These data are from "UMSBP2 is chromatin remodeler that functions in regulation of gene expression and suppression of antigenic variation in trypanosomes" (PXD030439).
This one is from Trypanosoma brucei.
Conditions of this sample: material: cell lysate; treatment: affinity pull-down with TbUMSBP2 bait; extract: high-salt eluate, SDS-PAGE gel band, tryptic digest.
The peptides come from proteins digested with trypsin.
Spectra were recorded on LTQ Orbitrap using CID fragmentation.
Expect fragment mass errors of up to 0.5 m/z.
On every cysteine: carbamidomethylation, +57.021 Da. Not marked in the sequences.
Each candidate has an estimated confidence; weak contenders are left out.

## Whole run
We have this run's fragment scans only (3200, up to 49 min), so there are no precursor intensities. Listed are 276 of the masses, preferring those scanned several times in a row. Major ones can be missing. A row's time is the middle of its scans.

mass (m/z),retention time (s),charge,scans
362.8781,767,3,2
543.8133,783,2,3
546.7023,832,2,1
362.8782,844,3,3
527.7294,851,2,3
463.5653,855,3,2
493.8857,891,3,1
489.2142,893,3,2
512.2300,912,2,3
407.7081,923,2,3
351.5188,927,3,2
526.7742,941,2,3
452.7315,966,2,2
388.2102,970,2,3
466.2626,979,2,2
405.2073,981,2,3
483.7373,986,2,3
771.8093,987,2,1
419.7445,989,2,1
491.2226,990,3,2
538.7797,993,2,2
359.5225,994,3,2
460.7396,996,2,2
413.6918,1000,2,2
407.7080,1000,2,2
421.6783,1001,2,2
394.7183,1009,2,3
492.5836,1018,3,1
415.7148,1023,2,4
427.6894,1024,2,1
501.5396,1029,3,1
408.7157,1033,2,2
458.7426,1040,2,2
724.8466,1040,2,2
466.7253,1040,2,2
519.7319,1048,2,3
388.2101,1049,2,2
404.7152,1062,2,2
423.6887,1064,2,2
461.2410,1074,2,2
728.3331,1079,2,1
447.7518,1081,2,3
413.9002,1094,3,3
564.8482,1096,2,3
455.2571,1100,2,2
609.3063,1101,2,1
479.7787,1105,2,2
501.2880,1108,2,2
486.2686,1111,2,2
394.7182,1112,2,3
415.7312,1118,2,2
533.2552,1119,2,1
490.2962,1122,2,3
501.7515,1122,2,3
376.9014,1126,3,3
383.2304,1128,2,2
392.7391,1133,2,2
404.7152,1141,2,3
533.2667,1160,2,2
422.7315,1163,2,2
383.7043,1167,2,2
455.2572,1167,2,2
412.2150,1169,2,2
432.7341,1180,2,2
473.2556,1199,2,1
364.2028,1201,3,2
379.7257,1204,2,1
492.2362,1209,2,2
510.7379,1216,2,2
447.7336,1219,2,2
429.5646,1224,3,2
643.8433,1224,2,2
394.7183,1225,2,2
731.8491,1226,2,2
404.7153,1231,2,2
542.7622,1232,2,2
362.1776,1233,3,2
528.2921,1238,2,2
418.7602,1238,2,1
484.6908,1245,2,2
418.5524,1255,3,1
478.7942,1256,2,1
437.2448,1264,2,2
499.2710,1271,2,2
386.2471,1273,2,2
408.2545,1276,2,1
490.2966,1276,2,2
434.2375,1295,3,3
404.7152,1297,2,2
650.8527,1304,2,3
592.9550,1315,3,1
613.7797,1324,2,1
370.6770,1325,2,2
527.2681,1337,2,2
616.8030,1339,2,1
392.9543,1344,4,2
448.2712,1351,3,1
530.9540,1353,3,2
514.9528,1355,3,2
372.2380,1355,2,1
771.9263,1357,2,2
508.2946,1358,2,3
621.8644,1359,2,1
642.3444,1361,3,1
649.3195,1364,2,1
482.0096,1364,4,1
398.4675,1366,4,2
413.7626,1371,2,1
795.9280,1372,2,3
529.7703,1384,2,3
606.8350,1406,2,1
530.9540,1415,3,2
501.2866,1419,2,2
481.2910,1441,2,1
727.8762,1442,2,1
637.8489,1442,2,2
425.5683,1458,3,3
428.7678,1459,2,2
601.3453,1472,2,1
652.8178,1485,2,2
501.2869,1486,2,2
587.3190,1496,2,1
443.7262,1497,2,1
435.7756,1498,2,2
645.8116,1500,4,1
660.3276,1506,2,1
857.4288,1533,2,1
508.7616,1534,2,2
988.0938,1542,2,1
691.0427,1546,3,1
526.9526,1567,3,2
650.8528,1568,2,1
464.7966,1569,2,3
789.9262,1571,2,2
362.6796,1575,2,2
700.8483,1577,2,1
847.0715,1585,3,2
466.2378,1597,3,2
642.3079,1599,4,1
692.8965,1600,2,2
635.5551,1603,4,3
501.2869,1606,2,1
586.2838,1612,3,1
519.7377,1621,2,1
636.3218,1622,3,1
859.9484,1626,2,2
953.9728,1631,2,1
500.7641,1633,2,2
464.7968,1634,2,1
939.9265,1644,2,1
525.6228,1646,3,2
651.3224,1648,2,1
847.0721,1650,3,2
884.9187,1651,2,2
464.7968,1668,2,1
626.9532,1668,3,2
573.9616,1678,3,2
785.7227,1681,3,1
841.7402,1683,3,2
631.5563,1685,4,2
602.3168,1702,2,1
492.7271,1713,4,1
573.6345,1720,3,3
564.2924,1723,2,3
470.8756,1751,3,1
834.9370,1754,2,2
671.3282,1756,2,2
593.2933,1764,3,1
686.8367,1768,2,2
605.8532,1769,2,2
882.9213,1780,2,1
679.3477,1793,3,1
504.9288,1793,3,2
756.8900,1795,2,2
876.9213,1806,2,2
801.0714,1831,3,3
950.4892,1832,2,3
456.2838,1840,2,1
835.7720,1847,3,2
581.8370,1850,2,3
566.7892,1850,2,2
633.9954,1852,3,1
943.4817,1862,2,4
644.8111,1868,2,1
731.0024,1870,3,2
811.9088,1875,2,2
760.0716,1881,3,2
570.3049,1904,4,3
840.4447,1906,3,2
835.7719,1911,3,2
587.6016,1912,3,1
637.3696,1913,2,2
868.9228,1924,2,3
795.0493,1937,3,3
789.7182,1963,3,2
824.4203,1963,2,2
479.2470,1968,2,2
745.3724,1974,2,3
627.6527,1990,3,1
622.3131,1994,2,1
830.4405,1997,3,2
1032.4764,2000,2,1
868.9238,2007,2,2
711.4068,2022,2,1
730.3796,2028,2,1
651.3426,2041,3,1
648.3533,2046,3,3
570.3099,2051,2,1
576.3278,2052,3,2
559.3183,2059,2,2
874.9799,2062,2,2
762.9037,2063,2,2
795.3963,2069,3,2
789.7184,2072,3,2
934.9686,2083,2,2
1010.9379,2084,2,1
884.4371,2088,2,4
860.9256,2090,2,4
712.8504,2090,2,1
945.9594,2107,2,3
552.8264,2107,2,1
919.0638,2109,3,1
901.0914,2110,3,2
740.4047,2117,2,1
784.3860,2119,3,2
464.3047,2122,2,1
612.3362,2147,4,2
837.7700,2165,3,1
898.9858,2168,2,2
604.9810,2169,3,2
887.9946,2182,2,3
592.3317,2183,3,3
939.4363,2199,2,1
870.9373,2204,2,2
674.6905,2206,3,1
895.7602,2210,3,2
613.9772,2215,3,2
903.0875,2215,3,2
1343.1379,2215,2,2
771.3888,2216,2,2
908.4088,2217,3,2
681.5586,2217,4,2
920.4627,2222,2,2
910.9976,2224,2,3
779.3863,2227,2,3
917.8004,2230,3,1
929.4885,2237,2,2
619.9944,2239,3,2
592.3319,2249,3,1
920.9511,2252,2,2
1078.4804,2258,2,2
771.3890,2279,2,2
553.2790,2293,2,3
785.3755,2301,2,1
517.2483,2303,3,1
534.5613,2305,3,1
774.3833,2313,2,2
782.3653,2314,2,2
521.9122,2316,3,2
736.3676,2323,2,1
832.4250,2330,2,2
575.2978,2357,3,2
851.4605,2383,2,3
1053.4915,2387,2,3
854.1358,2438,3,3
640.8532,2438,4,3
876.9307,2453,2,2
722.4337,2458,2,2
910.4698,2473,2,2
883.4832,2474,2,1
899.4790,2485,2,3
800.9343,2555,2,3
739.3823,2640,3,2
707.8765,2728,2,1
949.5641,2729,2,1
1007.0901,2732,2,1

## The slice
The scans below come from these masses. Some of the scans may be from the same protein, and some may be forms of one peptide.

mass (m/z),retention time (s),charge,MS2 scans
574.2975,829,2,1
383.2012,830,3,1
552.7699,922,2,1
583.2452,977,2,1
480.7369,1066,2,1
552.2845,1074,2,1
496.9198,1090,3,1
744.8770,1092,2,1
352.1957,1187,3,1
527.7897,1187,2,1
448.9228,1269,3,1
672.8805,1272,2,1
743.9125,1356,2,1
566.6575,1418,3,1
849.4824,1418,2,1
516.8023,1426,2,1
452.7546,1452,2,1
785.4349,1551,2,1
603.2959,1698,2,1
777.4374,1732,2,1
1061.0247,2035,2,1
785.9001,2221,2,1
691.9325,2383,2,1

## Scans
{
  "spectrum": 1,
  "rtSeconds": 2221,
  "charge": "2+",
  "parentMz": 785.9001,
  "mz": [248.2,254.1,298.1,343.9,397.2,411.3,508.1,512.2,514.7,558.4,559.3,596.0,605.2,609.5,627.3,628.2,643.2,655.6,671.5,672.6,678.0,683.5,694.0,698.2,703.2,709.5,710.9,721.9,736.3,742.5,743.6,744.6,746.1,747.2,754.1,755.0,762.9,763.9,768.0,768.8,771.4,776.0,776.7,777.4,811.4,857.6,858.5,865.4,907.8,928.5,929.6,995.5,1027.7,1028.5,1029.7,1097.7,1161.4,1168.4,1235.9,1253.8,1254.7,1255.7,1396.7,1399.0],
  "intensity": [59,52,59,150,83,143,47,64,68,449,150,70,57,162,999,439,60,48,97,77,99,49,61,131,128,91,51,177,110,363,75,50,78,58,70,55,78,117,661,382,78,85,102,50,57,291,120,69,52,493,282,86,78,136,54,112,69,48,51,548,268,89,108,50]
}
Peak assignments:
y_3	411.3
y_4	558.4
y_5	671.5
y_6	742.5
y_7	857.6
y_8	928.5
y_9	1027.7
y_11	1253.8
y_11 2+	627.3
y_12 2+	678.0
b_13	1396.7
b_4-H2O	397.2
b_8-H2O	811.4
b_10-H2O	995.5
y_4 M+1	559.3
y_6 M+1	743.6
y_7 M+1	858.5
y_8 M+1	929.6
y_11 M+1	1254.7
Proposed peptide: [Acetyl]-SSTPEVADALFHVR
Certainty: 0.99
Alternative assignments: none

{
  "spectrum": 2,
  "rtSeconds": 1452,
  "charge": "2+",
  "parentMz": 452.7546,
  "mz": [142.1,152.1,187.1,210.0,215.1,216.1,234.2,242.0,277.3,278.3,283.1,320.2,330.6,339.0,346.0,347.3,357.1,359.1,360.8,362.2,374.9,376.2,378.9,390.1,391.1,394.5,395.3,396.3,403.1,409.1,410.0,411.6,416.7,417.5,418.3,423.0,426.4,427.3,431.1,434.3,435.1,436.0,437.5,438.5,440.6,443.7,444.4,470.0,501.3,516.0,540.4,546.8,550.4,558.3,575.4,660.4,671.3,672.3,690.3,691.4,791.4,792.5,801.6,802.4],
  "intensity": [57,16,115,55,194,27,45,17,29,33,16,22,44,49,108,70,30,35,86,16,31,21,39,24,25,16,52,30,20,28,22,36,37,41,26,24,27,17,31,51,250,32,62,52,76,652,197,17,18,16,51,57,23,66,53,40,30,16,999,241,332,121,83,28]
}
Peak assignments:
y_2	234.2
y_3	347.3
y_5	575.4
y_6	690.3
y_6 2+	346.0
y_7	791.4
b_2	215.1
b_6	671.3
a_2	187.1
parent-H2O 2+	443.7
y_6 M+1	691.4
y_7 M+1	792.5
Proposed peptide: ITDDILSK
Certainty: 0.98
Alternative assignments: none

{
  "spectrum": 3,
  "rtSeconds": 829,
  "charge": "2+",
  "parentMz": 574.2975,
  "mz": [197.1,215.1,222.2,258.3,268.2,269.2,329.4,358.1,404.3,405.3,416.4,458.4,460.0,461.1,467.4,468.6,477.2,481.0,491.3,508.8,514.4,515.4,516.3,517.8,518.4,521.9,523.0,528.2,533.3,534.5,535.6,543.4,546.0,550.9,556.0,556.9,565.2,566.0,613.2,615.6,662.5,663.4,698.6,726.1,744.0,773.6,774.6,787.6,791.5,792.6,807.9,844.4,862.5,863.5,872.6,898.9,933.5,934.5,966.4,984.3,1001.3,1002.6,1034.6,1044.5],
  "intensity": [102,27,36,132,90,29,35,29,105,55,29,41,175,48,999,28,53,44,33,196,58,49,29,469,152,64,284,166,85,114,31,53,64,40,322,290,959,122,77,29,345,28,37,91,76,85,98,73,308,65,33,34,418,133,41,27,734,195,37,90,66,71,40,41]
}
Peak assignments:
y_3	404.3
y_4	533.3
y_5	662.5
y_6	791.5
y_7	862.5
y_8	933.5
y_8 2+	467.4
y_9	1034.6
y_9 2+	517.8
b_2	215.1
y_9-H2O 2+	508.8
b_2-H2O	197.1
b_3-H2O	268.2
a_3	258.3
parent-H2O 2+	565.2
y_5 M+1	663.4
y_6 M+1	792.6
y_7 M+1	863.5
y_8 M+1	934.5
Proposed peptide: LTAAEEEKEK
Certainty: 0.99
Alternative assignments: none

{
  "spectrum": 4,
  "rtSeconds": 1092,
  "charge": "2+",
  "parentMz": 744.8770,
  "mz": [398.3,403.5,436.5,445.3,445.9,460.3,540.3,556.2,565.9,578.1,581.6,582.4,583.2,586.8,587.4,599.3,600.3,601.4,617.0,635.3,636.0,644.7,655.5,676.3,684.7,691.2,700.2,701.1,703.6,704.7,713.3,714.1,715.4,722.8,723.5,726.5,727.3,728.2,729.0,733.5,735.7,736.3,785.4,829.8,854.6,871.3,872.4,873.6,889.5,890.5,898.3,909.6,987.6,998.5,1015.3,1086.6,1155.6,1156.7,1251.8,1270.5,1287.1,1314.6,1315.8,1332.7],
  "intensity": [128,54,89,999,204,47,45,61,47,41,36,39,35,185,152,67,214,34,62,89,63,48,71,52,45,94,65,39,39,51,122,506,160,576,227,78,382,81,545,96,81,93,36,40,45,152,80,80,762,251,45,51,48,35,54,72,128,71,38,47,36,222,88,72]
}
Peak assignments:
y_6	715.4
y_8	889.5
y_8 2+	445.3
y_11 2+	586.8
b_6	600.3
b_11	1086.6
b_13	1314.6
y_5-NH3	599.3
y_7-NH3	785.4
y_8-H2O	871.3
y_8-H2O 2+	436.5
y_9-NH3	987.6
y_11-NH3	1155.6
b_6-H2O	582.4
parent-H2O 2+	735.7
b_6 M+1	601.4
y_8-H2O M+1	872.4
y_8 M+1	890.5
y_11-NH3 M+1	1156.7
Proposed peptide: TTNPADSSVGRVER
Certainty: 0.99
Alternative assignments: none

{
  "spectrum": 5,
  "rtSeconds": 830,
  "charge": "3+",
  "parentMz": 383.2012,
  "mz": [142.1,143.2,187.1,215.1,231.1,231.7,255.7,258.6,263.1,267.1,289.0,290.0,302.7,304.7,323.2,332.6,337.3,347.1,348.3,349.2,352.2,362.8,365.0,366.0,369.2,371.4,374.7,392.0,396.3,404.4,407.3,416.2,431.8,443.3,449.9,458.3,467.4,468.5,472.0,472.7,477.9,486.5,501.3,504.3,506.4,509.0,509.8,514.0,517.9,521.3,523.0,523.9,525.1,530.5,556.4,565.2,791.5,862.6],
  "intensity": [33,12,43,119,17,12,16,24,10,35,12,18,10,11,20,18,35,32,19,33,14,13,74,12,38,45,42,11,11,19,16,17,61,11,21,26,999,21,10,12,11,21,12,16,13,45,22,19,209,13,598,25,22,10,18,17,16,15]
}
The same neutral mass as scan 3, in a different charge state and at about the same time. Recurring here: scan 3's b_2, y_8 2+ and y_9 2+.
Peak assignments:
y_4 2+	267.1
y_7 2+	431.8
y_8 2+	467.4
y_9 2+	517.9
b_2	215.1
a_2	187.1
Proposed peptide: LTAAEEEKEK
Certainty: 0.99
Alternative assignments: none

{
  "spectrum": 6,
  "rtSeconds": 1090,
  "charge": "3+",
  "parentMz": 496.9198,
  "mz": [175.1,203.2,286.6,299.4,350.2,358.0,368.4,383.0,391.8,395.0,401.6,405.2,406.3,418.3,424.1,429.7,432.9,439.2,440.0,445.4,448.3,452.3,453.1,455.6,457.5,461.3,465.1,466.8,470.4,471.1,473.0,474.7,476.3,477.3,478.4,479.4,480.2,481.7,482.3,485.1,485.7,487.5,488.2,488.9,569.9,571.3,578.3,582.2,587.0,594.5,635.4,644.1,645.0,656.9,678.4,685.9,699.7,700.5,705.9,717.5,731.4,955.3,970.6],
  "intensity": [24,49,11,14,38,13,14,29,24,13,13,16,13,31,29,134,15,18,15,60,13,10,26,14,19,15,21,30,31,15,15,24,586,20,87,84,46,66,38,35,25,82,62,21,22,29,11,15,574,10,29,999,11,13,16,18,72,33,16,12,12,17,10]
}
Peak assignments:
y_8 2+	445.4
y_11 2+	587.0
y_12 2+	644.1
y_12 3+	429.7
b_2	203.2
b_5	485.1
Proposed peptide: TTNPADSSVGRVER
Certainty: 0.99
Alternative assignments: none

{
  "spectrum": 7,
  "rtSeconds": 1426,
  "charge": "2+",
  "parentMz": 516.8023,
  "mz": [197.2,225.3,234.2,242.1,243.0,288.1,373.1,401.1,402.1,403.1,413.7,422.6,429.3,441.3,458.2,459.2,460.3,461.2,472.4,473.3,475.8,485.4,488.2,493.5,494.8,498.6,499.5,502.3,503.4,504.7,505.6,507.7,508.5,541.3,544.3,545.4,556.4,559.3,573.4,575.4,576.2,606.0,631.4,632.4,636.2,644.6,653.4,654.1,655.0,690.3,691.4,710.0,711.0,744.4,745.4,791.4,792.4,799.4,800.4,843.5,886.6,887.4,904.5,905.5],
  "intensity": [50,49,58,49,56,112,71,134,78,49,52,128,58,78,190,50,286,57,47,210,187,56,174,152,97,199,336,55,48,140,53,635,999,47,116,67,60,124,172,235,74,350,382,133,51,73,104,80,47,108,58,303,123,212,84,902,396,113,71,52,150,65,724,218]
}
Relative to scan 2, this peptide measures about 128.10 Da heavier. Shared peaks include scan 2's y_2, y_5, y_6 and y_7. Moved by the same mass: scan 2's b_6 to 799.4 (b_7 here).
Peak assignments:
y_2	234.2
y_4	460.3
y_5	575.4
y_5 2+	288.1
y_6	690.3
y_7	791.4
y_8	904.5
b_2	242.1
b_4	458.2
b_5	573.4
b_7	799.4
b_8	886.6
b_2-NH3	225.3
b_4-NH3	441.3
parent-H2O 2+	507.7
b_4 M+1	459.2
y_4 M+1	461.2
y_5 M+1	576.2
y_6 M+1	691.4
y_7 M+1	792.4
b_7 M+1	800.4
y_8 M+1	905.5
Proposed peptide: KITDDILSK
Certainty: 0.99
Alternative assignments: none

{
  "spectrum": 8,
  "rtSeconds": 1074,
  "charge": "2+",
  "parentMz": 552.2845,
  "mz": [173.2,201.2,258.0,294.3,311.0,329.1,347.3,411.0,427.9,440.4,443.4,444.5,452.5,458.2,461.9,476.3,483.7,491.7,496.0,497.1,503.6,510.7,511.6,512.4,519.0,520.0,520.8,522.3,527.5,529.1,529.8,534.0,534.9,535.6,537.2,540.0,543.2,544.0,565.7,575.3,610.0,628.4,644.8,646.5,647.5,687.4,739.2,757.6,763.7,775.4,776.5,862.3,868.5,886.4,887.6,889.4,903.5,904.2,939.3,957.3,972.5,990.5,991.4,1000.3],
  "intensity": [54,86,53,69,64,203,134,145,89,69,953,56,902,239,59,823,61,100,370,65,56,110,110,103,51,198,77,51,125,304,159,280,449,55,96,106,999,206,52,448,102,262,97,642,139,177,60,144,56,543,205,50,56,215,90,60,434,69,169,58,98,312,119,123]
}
Peak assignments:
y_3	347.3
y_4	476.3
y_5	575.3
y_6	646.5
y_7	775.4
y_8	903.5
y_8 2+	452.5
y_9	990.5
y_9 2+	496.0
b_2	201.2
b_3	329.1
b_4	458.2
b_6	628.4
b_8	886.4
b_9	957.3
b_8-H2O	868.5
a_2	173.2
parent-H2O 2+	543.2
y_6 M+1	647.5
y_7 M+1	776.5
b_8 M+1	887.6
y_9 M+1	991.4
Proposed peptide: ISQEAVEEAK
Certainty: 0.99
Alternative assignments: none

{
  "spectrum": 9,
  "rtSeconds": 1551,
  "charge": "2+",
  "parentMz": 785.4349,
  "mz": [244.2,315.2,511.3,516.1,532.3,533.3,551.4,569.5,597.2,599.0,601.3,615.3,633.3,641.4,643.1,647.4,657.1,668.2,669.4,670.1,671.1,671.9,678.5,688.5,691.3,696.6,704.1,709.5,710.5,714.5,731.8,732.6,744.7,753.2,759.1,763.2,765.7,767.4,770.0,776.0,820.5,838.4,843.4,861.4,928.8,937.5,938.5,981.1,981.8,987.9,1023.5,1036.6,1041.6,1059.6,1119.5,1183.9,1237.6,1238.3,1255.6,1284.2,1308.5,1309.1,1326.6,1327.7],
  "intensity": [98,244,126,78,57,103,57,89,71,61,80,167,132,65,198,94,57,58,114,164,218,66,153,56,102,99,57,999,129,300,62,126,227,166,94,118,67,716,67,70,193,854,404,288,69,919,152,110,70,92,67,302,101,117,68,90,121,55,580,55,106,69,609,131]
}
Peak assignments:
y_2	244.2
y_3	315.2
y_5	511.3
y_7	709.5
y_8	838.4
y_9	937.5
y_10	1036.6
y_12 2+	643.1
y_13 2+	678.5
b_6	633.3
b_8	861.4
b_10	1059.6
b_12	1255.6
b_13	1326.6
y_7-H2O	691.3
y_8-H2O	820.5
y_13-H2O 2+	669.4
b_5-H2O	516.1
b_6-H2O	615.3
b_8-H2O	843.4
b_10-H2O	1041.6
b_12-H2O	1237.6
y_7 M+1	710.5
y_9 M+1	938.5
b_13 M+1	1327.7
Proposed peptide: LTATM[Oxidation]VVEPTPVAPK
Certainty: 0.99
Alternative assignments: none

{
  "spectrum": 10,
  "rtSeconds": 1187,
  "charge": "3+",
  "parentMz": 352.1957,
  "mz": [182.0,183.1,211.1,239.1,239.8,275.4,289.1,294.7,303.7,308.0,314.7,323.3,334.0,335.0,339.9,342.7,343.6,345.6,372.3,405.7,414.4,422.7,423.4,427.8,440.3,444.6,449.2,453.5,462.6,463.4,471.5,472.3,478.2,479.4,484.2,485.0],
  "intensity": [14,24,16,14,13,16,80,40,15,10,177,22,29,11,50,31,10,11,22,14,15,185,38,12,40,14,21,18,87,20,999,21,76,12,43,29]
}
Peak assignments:
y_4	478.2
y_7 2+	422.7
y_8 2+	471.5
y_8 3+	314.7
b_4	449.2
b_5 2+	289.1
a_2	183.1
y_8-H2O 2+ or y_8-NH3 2+	462.6
y_4 M+1	479.4
Proposed peptide: LPTHQPSFK
Certainty: 0.99
Alternative assignments: none

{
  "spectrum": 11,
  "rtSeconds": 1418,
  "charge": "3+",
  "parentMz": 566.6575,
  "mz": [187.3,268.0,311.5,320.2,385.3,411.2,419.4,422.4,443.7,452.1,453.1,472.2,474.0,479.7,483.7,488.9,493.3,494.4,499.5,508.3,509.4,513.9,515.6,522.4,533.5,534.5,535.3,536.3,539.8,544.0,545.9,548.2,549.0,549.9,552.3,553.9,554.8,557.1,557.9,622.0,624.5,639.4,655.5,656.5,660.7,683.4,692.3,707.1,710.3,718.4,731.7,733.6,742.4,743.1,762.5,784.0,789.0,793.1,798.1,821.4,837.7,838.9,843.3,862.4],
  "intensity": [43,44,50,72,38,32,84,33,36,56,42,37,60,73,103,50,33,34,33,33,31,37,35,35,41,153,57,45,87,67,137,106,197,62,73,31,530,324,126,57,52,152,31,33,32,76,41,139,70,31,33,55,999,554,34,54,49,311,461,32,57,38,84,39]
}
Compared with scan 9, the neutral mass is about 128.10 Da heavier. Shifted by that mass, divided by the ion's charge: that scan's y_5 to 639.4 (y_6 here), y_12 2+ to 707.1 (y_13 2+ here), y_13 2+ to 742.4 (y_14 2+ here).
Peak assignments:
y_6	639.4
y_8 2+	419.4
y_9 2+	483.7
y_12 2+	656.5
y_13 2+	707.1
y_14 2+	742.4
y_15 2+	793.1
b_8-H2O	843.3
Proposed peptide: LTATM[Oxidation]VVEPTPVAPKK
Certainty: 0.99
Alternative assignments: none

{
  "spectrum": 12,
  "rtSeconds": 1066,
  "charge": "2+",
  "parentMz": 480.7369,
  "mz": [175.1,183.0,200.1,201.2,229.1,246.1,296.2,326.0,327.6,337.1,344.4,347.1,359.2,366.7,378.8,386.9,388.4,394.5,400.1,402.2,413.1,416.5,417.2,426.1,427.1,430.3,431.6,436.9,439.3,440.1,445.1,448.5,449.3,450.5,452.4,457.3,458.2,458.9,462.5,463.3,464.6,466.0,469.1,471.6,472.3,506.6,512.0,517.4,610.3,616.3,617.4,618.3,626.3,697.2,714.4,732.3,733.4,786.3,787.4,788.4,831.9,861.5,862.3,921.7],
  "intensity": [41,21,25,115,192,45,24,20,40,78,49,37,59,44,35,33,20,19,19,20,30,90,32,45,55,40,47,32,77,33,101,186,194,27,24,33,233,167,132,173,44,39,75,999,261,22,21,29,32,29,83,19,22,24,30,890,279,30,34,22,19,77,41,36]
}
Peak assignments:
y_1	175.1
y_2	246.1
y_3	359.2
y_5	617.4
y_6	732.3
y_6 2+	366.7
y_7	861.5
b_2	229.1
b_7	786.3
y_6-H2O	714.4
a_2	201.2
parent-H2O 2+	471.6
y_5 M+1	618.3
y_6 M+1	733.4
y_7 M+1	862.3
Proposed peptide: VEDEELAR
Certainty: 0.99
Alternative assignments: none

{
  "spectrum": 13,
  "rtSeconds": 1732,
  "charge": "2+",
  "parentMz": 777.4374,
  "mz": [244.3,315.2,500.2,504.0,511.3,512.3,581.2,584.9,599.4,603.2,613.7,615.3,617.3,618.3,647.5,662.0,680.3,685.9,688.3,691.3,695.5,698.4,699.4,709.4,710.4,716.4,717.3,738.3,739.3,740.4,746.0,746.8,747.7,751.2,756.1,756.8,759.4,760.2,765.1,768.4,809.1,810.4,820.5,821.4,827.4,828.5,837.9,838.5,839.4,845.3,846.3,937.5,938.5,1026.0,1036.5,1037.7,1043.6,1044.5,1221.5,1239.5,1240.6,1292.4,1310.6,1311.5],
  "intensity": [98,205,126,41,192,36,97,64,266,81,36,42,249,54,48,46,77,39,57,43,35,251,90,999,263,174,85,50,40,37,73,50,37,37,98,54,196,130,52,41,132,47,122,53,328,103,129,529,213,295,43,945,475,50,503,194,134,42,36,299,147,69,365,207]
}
Relative to scan 9, the neutral mass is about 15.99 Da lighter. Shared peaks include that scan's y_2, y_3, y_5, y_7, y_8, y_9 and y_10. Moved by the same mass: that scan's b_6 to 617.3, b_8 to 845.3, b_10 to 1043.6, b_12 to 1239.5, b_13 to 1310.6.
Peak assignments:
y_2	244.3
y_3	315.2
y_5	511.3
y_7	709.4
y_8	838.5
y_9	937.5
y_10	1036.5
b_6	617.3
b_7	716.4
b_8	845.3
b_10	1043.6
b_12	1239.5
b_13	1310.6
y_7-H2O	691.3
b_5-H2O	500.2
b_6-H2O	599.4
b_8-H2O	827.4
a_7	688.3
parent-H2O 2+	768.4
y_5 M+1	512.3
b_6 M+1	618.3
y_7 M+1	710.4
b_7 M+1	717.3
b_8-H2O M+1	828.5
y_8 M+1	839.4
b_8 M+1	846.3
y_9 M+1	938.5
y_10 M+1	1037.7
b_10 M+1	1044.5
b_12 M+1	1240.6
b_13 M+1	1311.5
Proposed peptide: LTATMVVEPTPVAPK
Certainty: 0.99
Alternative assignments: none

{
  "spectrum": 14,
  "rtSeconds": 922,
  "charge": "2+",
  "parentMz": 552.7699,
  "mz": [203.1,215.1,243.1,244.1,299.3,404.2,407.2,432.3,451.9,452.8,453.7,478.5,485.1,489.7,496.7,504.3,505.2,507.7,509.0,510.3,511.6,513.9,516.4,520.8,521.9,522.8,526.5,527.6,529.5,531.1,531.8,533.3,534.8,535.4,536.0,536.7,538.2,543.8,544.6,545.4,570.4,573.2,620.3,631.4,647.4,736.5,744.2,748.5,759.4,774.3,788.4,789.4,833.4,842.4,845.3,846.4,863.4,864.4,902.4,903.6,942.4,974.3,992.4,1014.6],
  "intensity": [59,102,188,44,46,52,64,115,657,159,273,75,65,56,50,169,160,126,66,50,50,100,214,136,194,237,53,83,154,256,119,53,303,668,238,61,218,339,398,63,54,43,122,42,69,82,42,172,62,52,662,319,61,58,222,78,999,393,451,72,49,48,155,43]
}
Relative to scan 6, the neutral mass is about 384.21 Da lighter. The peaks in common include that scan's b_2 and b_5. Moved by the same mass, divided by the ion's charge: that scan's y_12 2+ to 451.9 (y_9 2+ here).
Peak assignments:
y_6	620.3
y_8	788.4
y_9	902.4
y_9 2+	451.9
b_2	203.1
b_5	485.1
b_8	774.3
y_2-NH3	215.1
b_3-H2O	299.3
parent-H2O 2+	543.8
parent-NH3 2+	544.6
y_8 M+1	789.4
y_9 M+1	903.6
Proposed peptide: TTNPADSSVGR
Certainty: 0.98
Alternative assignments: none

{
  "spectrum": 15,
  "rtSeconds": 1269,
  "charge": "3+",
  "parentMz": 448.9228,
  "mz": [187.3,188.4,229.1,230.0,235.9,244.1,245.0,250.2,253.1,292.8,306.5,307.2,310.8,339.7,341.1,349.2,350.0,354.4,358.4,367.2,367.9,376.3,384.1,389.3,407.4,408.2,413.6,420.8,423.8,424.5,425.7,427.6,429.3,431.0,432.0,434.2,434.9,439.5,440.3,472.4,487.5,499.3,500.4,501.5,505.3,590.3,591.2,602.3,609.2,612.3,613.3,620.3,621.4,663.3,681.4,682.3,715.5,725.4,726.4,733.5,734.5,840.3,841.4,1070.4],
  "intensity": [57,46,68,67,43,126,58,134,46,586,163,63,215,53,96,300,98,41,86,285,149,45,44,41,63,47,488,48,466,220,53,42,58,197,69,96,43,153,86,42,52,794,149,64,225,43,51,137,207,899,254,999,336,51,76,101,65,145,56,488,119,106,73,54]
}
Peak assignments:
y_3	376.3
y_4	505.3
y_5	620.3
y_5 2+	310.8
y_6	733.5
y_7 2+	423.8
b_3	384.1
b_4	499.3
b_4 2+	250.2
b_5	612.3
b_6	725.4
b_7 2+	420.8
b_9	1070.4
y_5-H2O	602.3
y_6-H2O 2+ or y_3-H2O	358.4
y_6 2+ or b_3-NH3	367.2
b_4 M+1	500.4
b_5 M+1	613.3
y_5 M+1	621.4
b_6 M+1	726.4
y_6 M+1	734.5
Proposed peptide: LRNDILDETKK
Certainty: 0.99
Alternative assignments: none

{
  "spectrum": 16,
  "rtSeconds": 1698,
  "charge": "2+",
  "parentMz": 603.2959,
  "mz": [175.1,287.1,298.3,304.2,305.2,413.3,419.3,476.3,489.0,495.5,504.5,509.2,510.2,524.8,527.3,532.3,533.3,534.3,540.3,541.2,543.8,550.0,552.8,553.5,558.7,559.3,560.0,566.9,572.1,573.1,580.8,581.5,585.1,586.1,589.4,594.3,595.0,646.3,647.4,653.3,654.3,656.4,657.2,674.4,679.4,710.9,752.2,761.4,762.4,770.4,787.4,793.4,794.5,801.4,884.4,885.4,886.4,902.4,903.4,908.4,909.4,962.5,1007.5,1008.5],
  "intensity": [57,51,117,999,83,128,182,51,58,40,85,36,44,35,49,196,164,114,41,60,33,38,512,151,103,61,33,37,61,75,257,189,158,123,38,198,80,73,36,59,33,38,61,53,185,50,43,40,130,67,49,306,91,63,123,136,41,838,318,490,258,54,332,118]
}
Peak assignments:
y_1	175.1
y_2	304.2
y_3	419.3
y_4	532.3
y_5	679.4
y_6	793.4
y_7	908.4
y_8	1007.5
y_8 2+	504.5
y_9 2+	552.8
b_3	298.3
b_4	413.3
b_5	527.3
b_6	674.4
b_7	787.4
b_8	902.4
y_2-NH3	287.1
b_5-H2O	509.2
b_5-NH3	510.2
b_6-H2O	656.4
b_6-NH3	657.2
b_7-NH3	770.4
b_8-H2O	884.4
b_8-NH3	885.4
a_6	646.3
parent-H2O 2+	594.3
y_6 M+1	794.5
b_8-NH3 M+1	886.4
b_8 M+1	903.4
y_7 M+1	909.4
y_8 M+1	1008.5
Proposed peptide: TPVDNFIDER
Certainty: 0.99
Alternative assignments: none

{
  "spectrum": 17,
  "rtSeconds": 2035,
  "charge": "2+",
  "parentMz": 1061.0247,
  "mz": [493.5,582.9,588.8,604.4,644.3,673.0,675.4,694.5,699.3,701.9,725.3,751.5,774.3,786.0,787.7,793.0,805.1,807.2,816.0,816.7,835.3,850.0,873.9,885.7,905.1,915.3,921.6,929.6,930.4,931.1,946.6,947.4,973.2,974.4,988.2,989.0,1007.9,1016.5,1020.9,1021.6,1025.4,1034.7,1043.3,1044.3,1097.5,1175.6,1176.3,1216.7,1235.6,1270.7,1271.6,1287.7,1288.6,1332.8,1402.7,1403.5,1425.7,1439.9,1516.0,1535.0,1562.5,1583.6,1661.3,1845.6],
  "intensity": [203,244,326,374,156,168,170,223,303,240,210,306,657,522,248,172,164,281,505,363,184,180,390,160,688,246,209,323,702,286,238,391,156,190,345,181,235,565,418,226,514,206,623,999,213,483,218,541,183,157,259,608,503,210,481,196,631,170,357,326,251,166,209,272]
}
Peak assignments: none made
Proposed peptide: unknown

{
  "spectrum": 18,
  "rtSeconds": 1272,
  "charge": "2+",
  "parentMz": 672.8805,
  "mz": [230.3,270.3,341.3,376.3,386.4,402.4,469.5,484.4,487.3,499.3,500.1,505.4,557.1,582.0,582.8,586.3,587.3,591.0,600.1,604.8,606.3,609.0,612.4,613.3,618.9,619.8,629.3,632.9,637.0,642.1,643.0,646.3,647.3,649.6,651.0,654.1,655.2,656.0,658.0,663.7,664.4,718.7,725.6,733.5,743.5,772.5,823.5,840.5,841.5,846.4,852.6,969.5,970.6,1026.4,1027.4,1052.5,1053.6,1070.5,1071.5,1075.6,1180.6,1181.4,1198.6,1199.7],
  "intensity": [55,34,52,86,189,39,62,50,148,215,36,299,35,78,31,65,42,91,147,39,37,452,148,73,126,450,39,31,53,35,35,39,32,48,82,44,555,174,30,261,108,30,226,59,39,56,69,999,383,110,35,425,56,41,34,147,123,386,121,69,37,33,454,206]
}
Same neutral mass as scan 15, at another charge and at about the same time. The peaks in common include that scan's b_4, b_5, b_6, b_9, y_3, y_4 and y_6.
Peak assignments:
y_3	376.3
y_4	505.4
y_6	733.5
y_7	846.4
y_9	1075.6
b_2	270.3
b_4	499.3
b_5	612.4
b_6	725.6
b_7	840.5
b_8	969.5
b_9	1070.5
b_10	1198.6
b_10 2+	600.1
y_4-H2O	487.3
b_7-NH3	823.5
b_9-H2O	1052.5
b_10-H2O	1180.6
b_10-H2O 2+	591.0
parent-H2O 2+	663.7
b_4 M+1	500.1
b_5 M+1	613.3
b_7 M+1	841.5
b_8 M+1	970.6
b_9 M+1	1071.5
b_10-H2O M+1	1181.4
b_10 M+1	1199.7
Proposed peptide: LRNDILDETKK
Certainty: 0.99
Alternative assignments: none

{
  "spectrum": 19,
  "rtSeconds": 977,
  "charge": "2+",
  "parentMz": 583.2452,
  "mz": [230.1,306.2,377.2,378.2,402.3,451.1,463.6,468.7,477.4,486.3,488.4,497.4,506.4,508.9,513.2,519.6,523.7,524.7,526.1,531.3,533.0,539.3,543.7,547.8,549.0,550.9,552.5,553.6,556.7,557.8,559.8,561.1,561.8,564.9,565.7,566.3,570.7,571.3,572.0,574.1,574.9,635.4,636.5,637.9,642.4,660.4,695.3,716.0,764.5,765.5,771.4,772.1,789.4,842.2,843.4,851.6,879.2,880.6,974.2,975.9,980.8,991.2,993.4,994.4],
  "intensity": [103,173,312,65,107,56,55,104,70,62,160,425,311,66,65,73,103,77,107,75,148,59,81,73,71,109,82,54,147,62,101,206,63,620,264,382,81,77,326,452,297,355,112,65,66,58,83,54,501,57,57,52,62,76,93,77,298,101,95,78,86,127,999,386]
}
Peak assignments:
y_2	306.2
y_3	377.2
y_4	506.4
y_5	635.4
y_6	764.5
y_7	879.2
y_8	993.4
y_8 2+	497.4
y_9 2+	533.0
b_4	402.3
b_5	531.3
b_6	660.4
b_7	789.4
b_9	991.2
b_5-H2O	513.2
b_6-H2O	642.4
b_7-H2O	771.4
b_8-H2O	842.2
b_8-NH3	843.4
y_4-H2O or y_8-H2O 2+	488.4
parent-H2O 2+	574.1
y_3 M+1	378.2
y_5 M+1	636.5
y_6 M+1	765.5
y_8 M+1	994.4
Proposed peptide: TANDEEEAMR
Certainty: 0.99
Alternative assignments: none

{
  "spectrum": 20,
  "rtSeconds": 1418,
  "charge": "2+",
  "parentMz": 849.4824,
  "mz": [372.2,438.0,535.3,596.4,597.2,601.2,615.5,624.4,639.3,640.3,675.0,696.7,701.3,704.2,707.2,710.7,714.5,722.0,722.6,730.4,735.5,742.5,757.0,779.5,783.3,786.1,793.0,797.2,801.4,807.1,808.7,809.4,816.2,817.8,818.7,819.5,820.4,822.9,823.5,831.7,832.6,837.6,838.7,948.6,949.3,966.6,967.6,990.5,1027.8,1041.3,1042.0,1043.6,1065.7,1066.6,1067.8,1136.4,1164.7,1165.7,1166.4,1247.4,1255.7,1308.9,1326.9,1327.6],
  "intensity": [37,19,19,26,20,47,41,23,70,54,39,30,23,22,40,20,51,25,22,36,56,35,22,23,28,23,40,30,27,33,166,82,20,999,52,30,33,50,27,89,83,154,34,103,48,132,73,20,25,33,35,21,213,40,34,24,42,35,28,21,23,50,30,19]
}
Against scan 9, the neutral mass is about 128.10 Da heavier. Shared peaks include that scan's b_12 and b_13. Shifted by that mass: that scan's y_2 to 372.2 (y_3 here), y_5 to 639.3 (y_6 here), y_7 to 837.6 (y_8 here), y_8 to 966.6 (y_9 here), y_9 to 1065.7 (y_10 here).
Peak assignments:
y_3	372.2
y_6	639.3
y_8	837.6
y_9	966.6
y_10	1065.7
y_11	1164.7
b_12	1255.7
b_13	1326.9
y_9-H2O	948.6
b_7-H2O	714.5
y_8 M+1	838.7
y_9 M+1	967.6
y_10 M+1	1066.6
y_11 M+1	1165.7
Proposed peptide: LTATM[Oxidation]VVEPTPVAPKK
Certainty: 0.99
Alternative assignments: none

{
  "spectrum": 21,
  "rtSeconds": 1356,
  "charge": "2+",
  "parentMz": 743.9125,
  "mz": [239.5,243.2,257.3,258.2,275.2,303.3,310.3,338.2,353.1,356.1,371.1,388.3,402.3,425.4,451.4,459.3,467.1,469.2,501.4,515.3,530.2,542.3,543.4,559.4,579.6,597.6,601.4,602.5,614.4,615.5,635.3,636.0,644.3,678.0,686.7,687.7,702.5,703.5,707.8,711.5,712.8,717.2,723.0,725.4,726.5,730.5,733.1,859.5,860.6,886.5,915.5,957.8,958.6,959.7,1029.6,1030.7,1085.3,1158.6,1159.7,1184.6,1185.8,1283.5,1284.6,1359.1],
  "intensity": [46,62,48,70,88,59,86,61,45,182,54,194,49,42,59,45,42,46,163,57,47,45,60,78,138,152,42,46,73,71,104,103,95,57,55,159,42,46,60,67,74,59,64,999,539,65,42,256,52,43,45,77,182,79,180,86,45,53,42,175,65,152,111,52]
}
Relative to scan 8, the neutral mass is about 383.26 Da heavier. The peaks in common include scan 8's b_8. Moved by the same mass: scan 8's y_3 to 730.5 (y_7 here), y_4 to 859.5 (y_8 here), y_5 to 958.6 (y_9 here), y_6 to 1029.6 (y_10 here), y_7 to 1158.6 (y_11 here).
Peak assignments:
y_3	303.3
y_4	402.3
y_5	530.2
y_6	601.4
y_7	730.5
y_8	859.5
y_9	958.6
y_10	1029.6
y_10 2+	515.3
y_11	1158.6
y_12 2+	644.3
y_13 2+	687.7
b_8	886.5
b_11	1184.6
b_12	1283.5
a_5	501.4
y_8 M+1	860.6
y_9 M+1	959.7
y_10 M+1	1030.7
y_11 M+1	1159.7
b_11 M+1	1185.8
b_12 M+1	1284.6
Proposed peptide: ISQEAVEEAKVVGK
Certainty: 0.99
Alternative assignments: none

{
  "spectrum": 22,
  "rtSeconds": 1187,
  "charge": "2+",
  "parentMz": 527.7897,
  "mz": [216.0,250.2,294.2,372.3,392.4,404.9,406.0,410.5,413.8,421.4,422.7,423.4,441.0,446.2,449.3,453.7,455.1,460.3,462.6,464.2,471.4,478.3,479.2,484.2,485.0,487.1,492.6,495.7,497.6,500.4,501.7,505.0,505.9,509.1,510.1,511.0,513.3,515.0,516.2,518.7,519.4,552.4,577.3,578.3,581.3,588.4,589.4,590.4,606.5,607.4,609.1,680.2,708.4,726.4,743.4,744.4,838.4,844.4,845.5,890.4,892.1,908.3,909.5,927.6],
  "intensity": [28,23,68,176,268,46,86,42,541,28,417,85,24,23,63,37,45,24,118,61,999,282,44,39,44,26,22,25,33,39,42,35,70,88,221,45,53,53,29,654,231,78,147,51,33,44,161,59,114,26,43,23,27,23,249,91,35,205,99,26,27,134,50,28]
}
The same neutral mass as scan 10, in a different charge state and at about the same time. Recurring here: scan 10's b_4, y_4, y_7 2+ and y_8 2+.
Peak assignments:
y_4	478.3
y_5	606.5
y_6	743.4
y_7	844.4
y_7 2+	422.7
y_8 2+	471.4
b_4	449.3
b_5	577.3
b_8	908.3
y_4-H2O	460.3
y_5-H2O	588.4
y_5-NH3	589.4
y_6-NH3	726.4
y_7-H2O 2+	413.8
b_8-H2O	890.4
y_6 2+ or b_7-H2O 2+	372.3
parent-H2O 2+	518.7
y_4 M+1	479.2
b_5 M+1	578.3
y_5-NH3 M+1	590.4
y_5 M+1	607.4
y_7 M+1	845.5
b_8 M+1	909.5
Proposed peptide: LPTHQPSFK
Certainty: 0.99
Alternative assignments: none

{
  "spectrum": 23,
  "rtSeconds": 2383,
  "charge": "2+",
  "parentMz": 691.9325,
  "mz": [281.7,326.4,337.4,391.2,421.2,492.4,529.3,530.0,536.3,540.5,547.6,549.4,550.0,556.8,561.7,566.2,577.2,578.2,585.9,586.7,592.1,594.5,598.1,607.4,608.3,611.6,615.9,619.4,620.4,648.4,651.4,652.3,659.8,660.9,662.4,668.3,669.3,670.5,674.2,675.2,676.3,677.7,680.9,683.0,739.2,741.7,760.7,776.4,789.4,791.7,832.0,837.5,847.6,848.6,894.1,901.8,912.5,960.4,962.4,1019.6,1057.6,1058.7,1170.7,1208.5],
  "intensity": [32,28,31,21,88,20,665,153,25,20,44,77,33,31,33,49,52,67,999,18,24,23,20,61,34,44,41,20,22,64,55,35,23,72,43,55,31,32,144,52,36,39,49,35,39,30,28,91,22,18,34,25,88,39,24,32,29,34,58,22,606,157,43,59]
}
Peak assignments: none made
Proposed peptide: unassigned

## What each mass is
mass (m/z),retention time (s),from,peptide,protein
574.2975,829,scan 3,LTAAEEEKEK,Cilia- and flagella-associated protein 36 (Q38B23)
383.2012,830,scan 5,LTAAEEEKEK,Cilia- and flagella-associated protein 36 (Q38B23)
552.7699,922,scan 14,TTNPADSSVGR,Cilia- and flagella-associated protein 36 (Q38B23)
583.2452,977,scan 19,TANDEEEAMR,Cilia- and flagella-associated protein 36 (Q38B23)
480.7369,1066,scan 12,VEDEELAR,Cilia- and flagella-associated protein 36 (Q38B23)
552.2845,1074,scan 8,ISQEAVEEAK,Cilia- and flagella-associated protein 36 (Q38B23)
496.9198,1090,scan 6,TTNPADSSVGRVER,Cilia- and flagella-associated protein 36 (Q38B23)
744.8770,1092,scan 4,TTNPADSSVGRVER,Cilia- and flagella-associated protein 36 (Q38B23)
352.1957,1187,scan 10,LPTHQPSFK,Cilia- and flagella-associated protein 36 (Q38B23)
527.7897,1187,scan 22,LPTHQPSFK,Cilia- and flagella-associated protein 36 (Q38B23)
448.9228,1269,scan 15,LRNDILDETKK,Cilia- and flagella-associated protein 36 (Q38B23)
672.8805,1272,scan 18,LRNDILDETKK,Cilia- and flagella-associated protein 36 (Q38B23)
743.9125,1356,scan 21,ISQEAVEEAKVVGK,Cilia- and flagella-associated protein 36 (Q38B23)
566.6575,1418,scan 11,LTATM[Oxidation]VVEPTPVAPKK,Cilia- and flagella-associated protein 36 (Q38B23)
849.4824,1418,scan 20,LTATM[Oxidation]VVEPTPVAPKK,Cilia- and flagella-associated protein 36 (Q38B23)
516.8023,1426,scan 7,KITDDILSK,Cilia- and flagella-associated protein 36 (Q38B23)
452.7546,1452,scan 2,ITDDILSK,Cilia- and flagella-associated protein 36 (Q38B23)
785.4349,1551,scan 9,LTATM[Oxidation]VVEPTPVAPK,Cilia- and flagella-associated protein 36 (Q38B23)
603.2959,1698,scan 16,TPVDNFIDER,Cilia- and flagella-associated protein 36 (Q38B23)
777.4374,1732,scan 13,LTATMVVEPTPVAPK,Cilia- and flagella-associated protein 36 (Q38B23)
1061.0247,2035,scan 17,unknown,-
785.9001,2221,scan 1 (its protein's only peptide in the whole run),[Acetyl]-SSTPEVADALFHVR,V-type proton ATPase subunit H (Q38CG7) (rests on one peptide)
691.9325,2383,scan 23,unknown,-

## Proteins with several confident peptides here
- Scans 2, 3, 4, 5, 6, 7, 8, 9, 10, 11, 12, 13, 14, 15, 16, 18, 19, 20, 21 and 22: 14 peptides of Cilia- and flagella-associated protein 36 (Tb10.70.1130, Q38B23). These scans cover residues 21-30, 53-61, 137-146, 192-205, 216-225, 246-261, 323-331, 361-368, 400-413 and 423-433 of its 433 residues.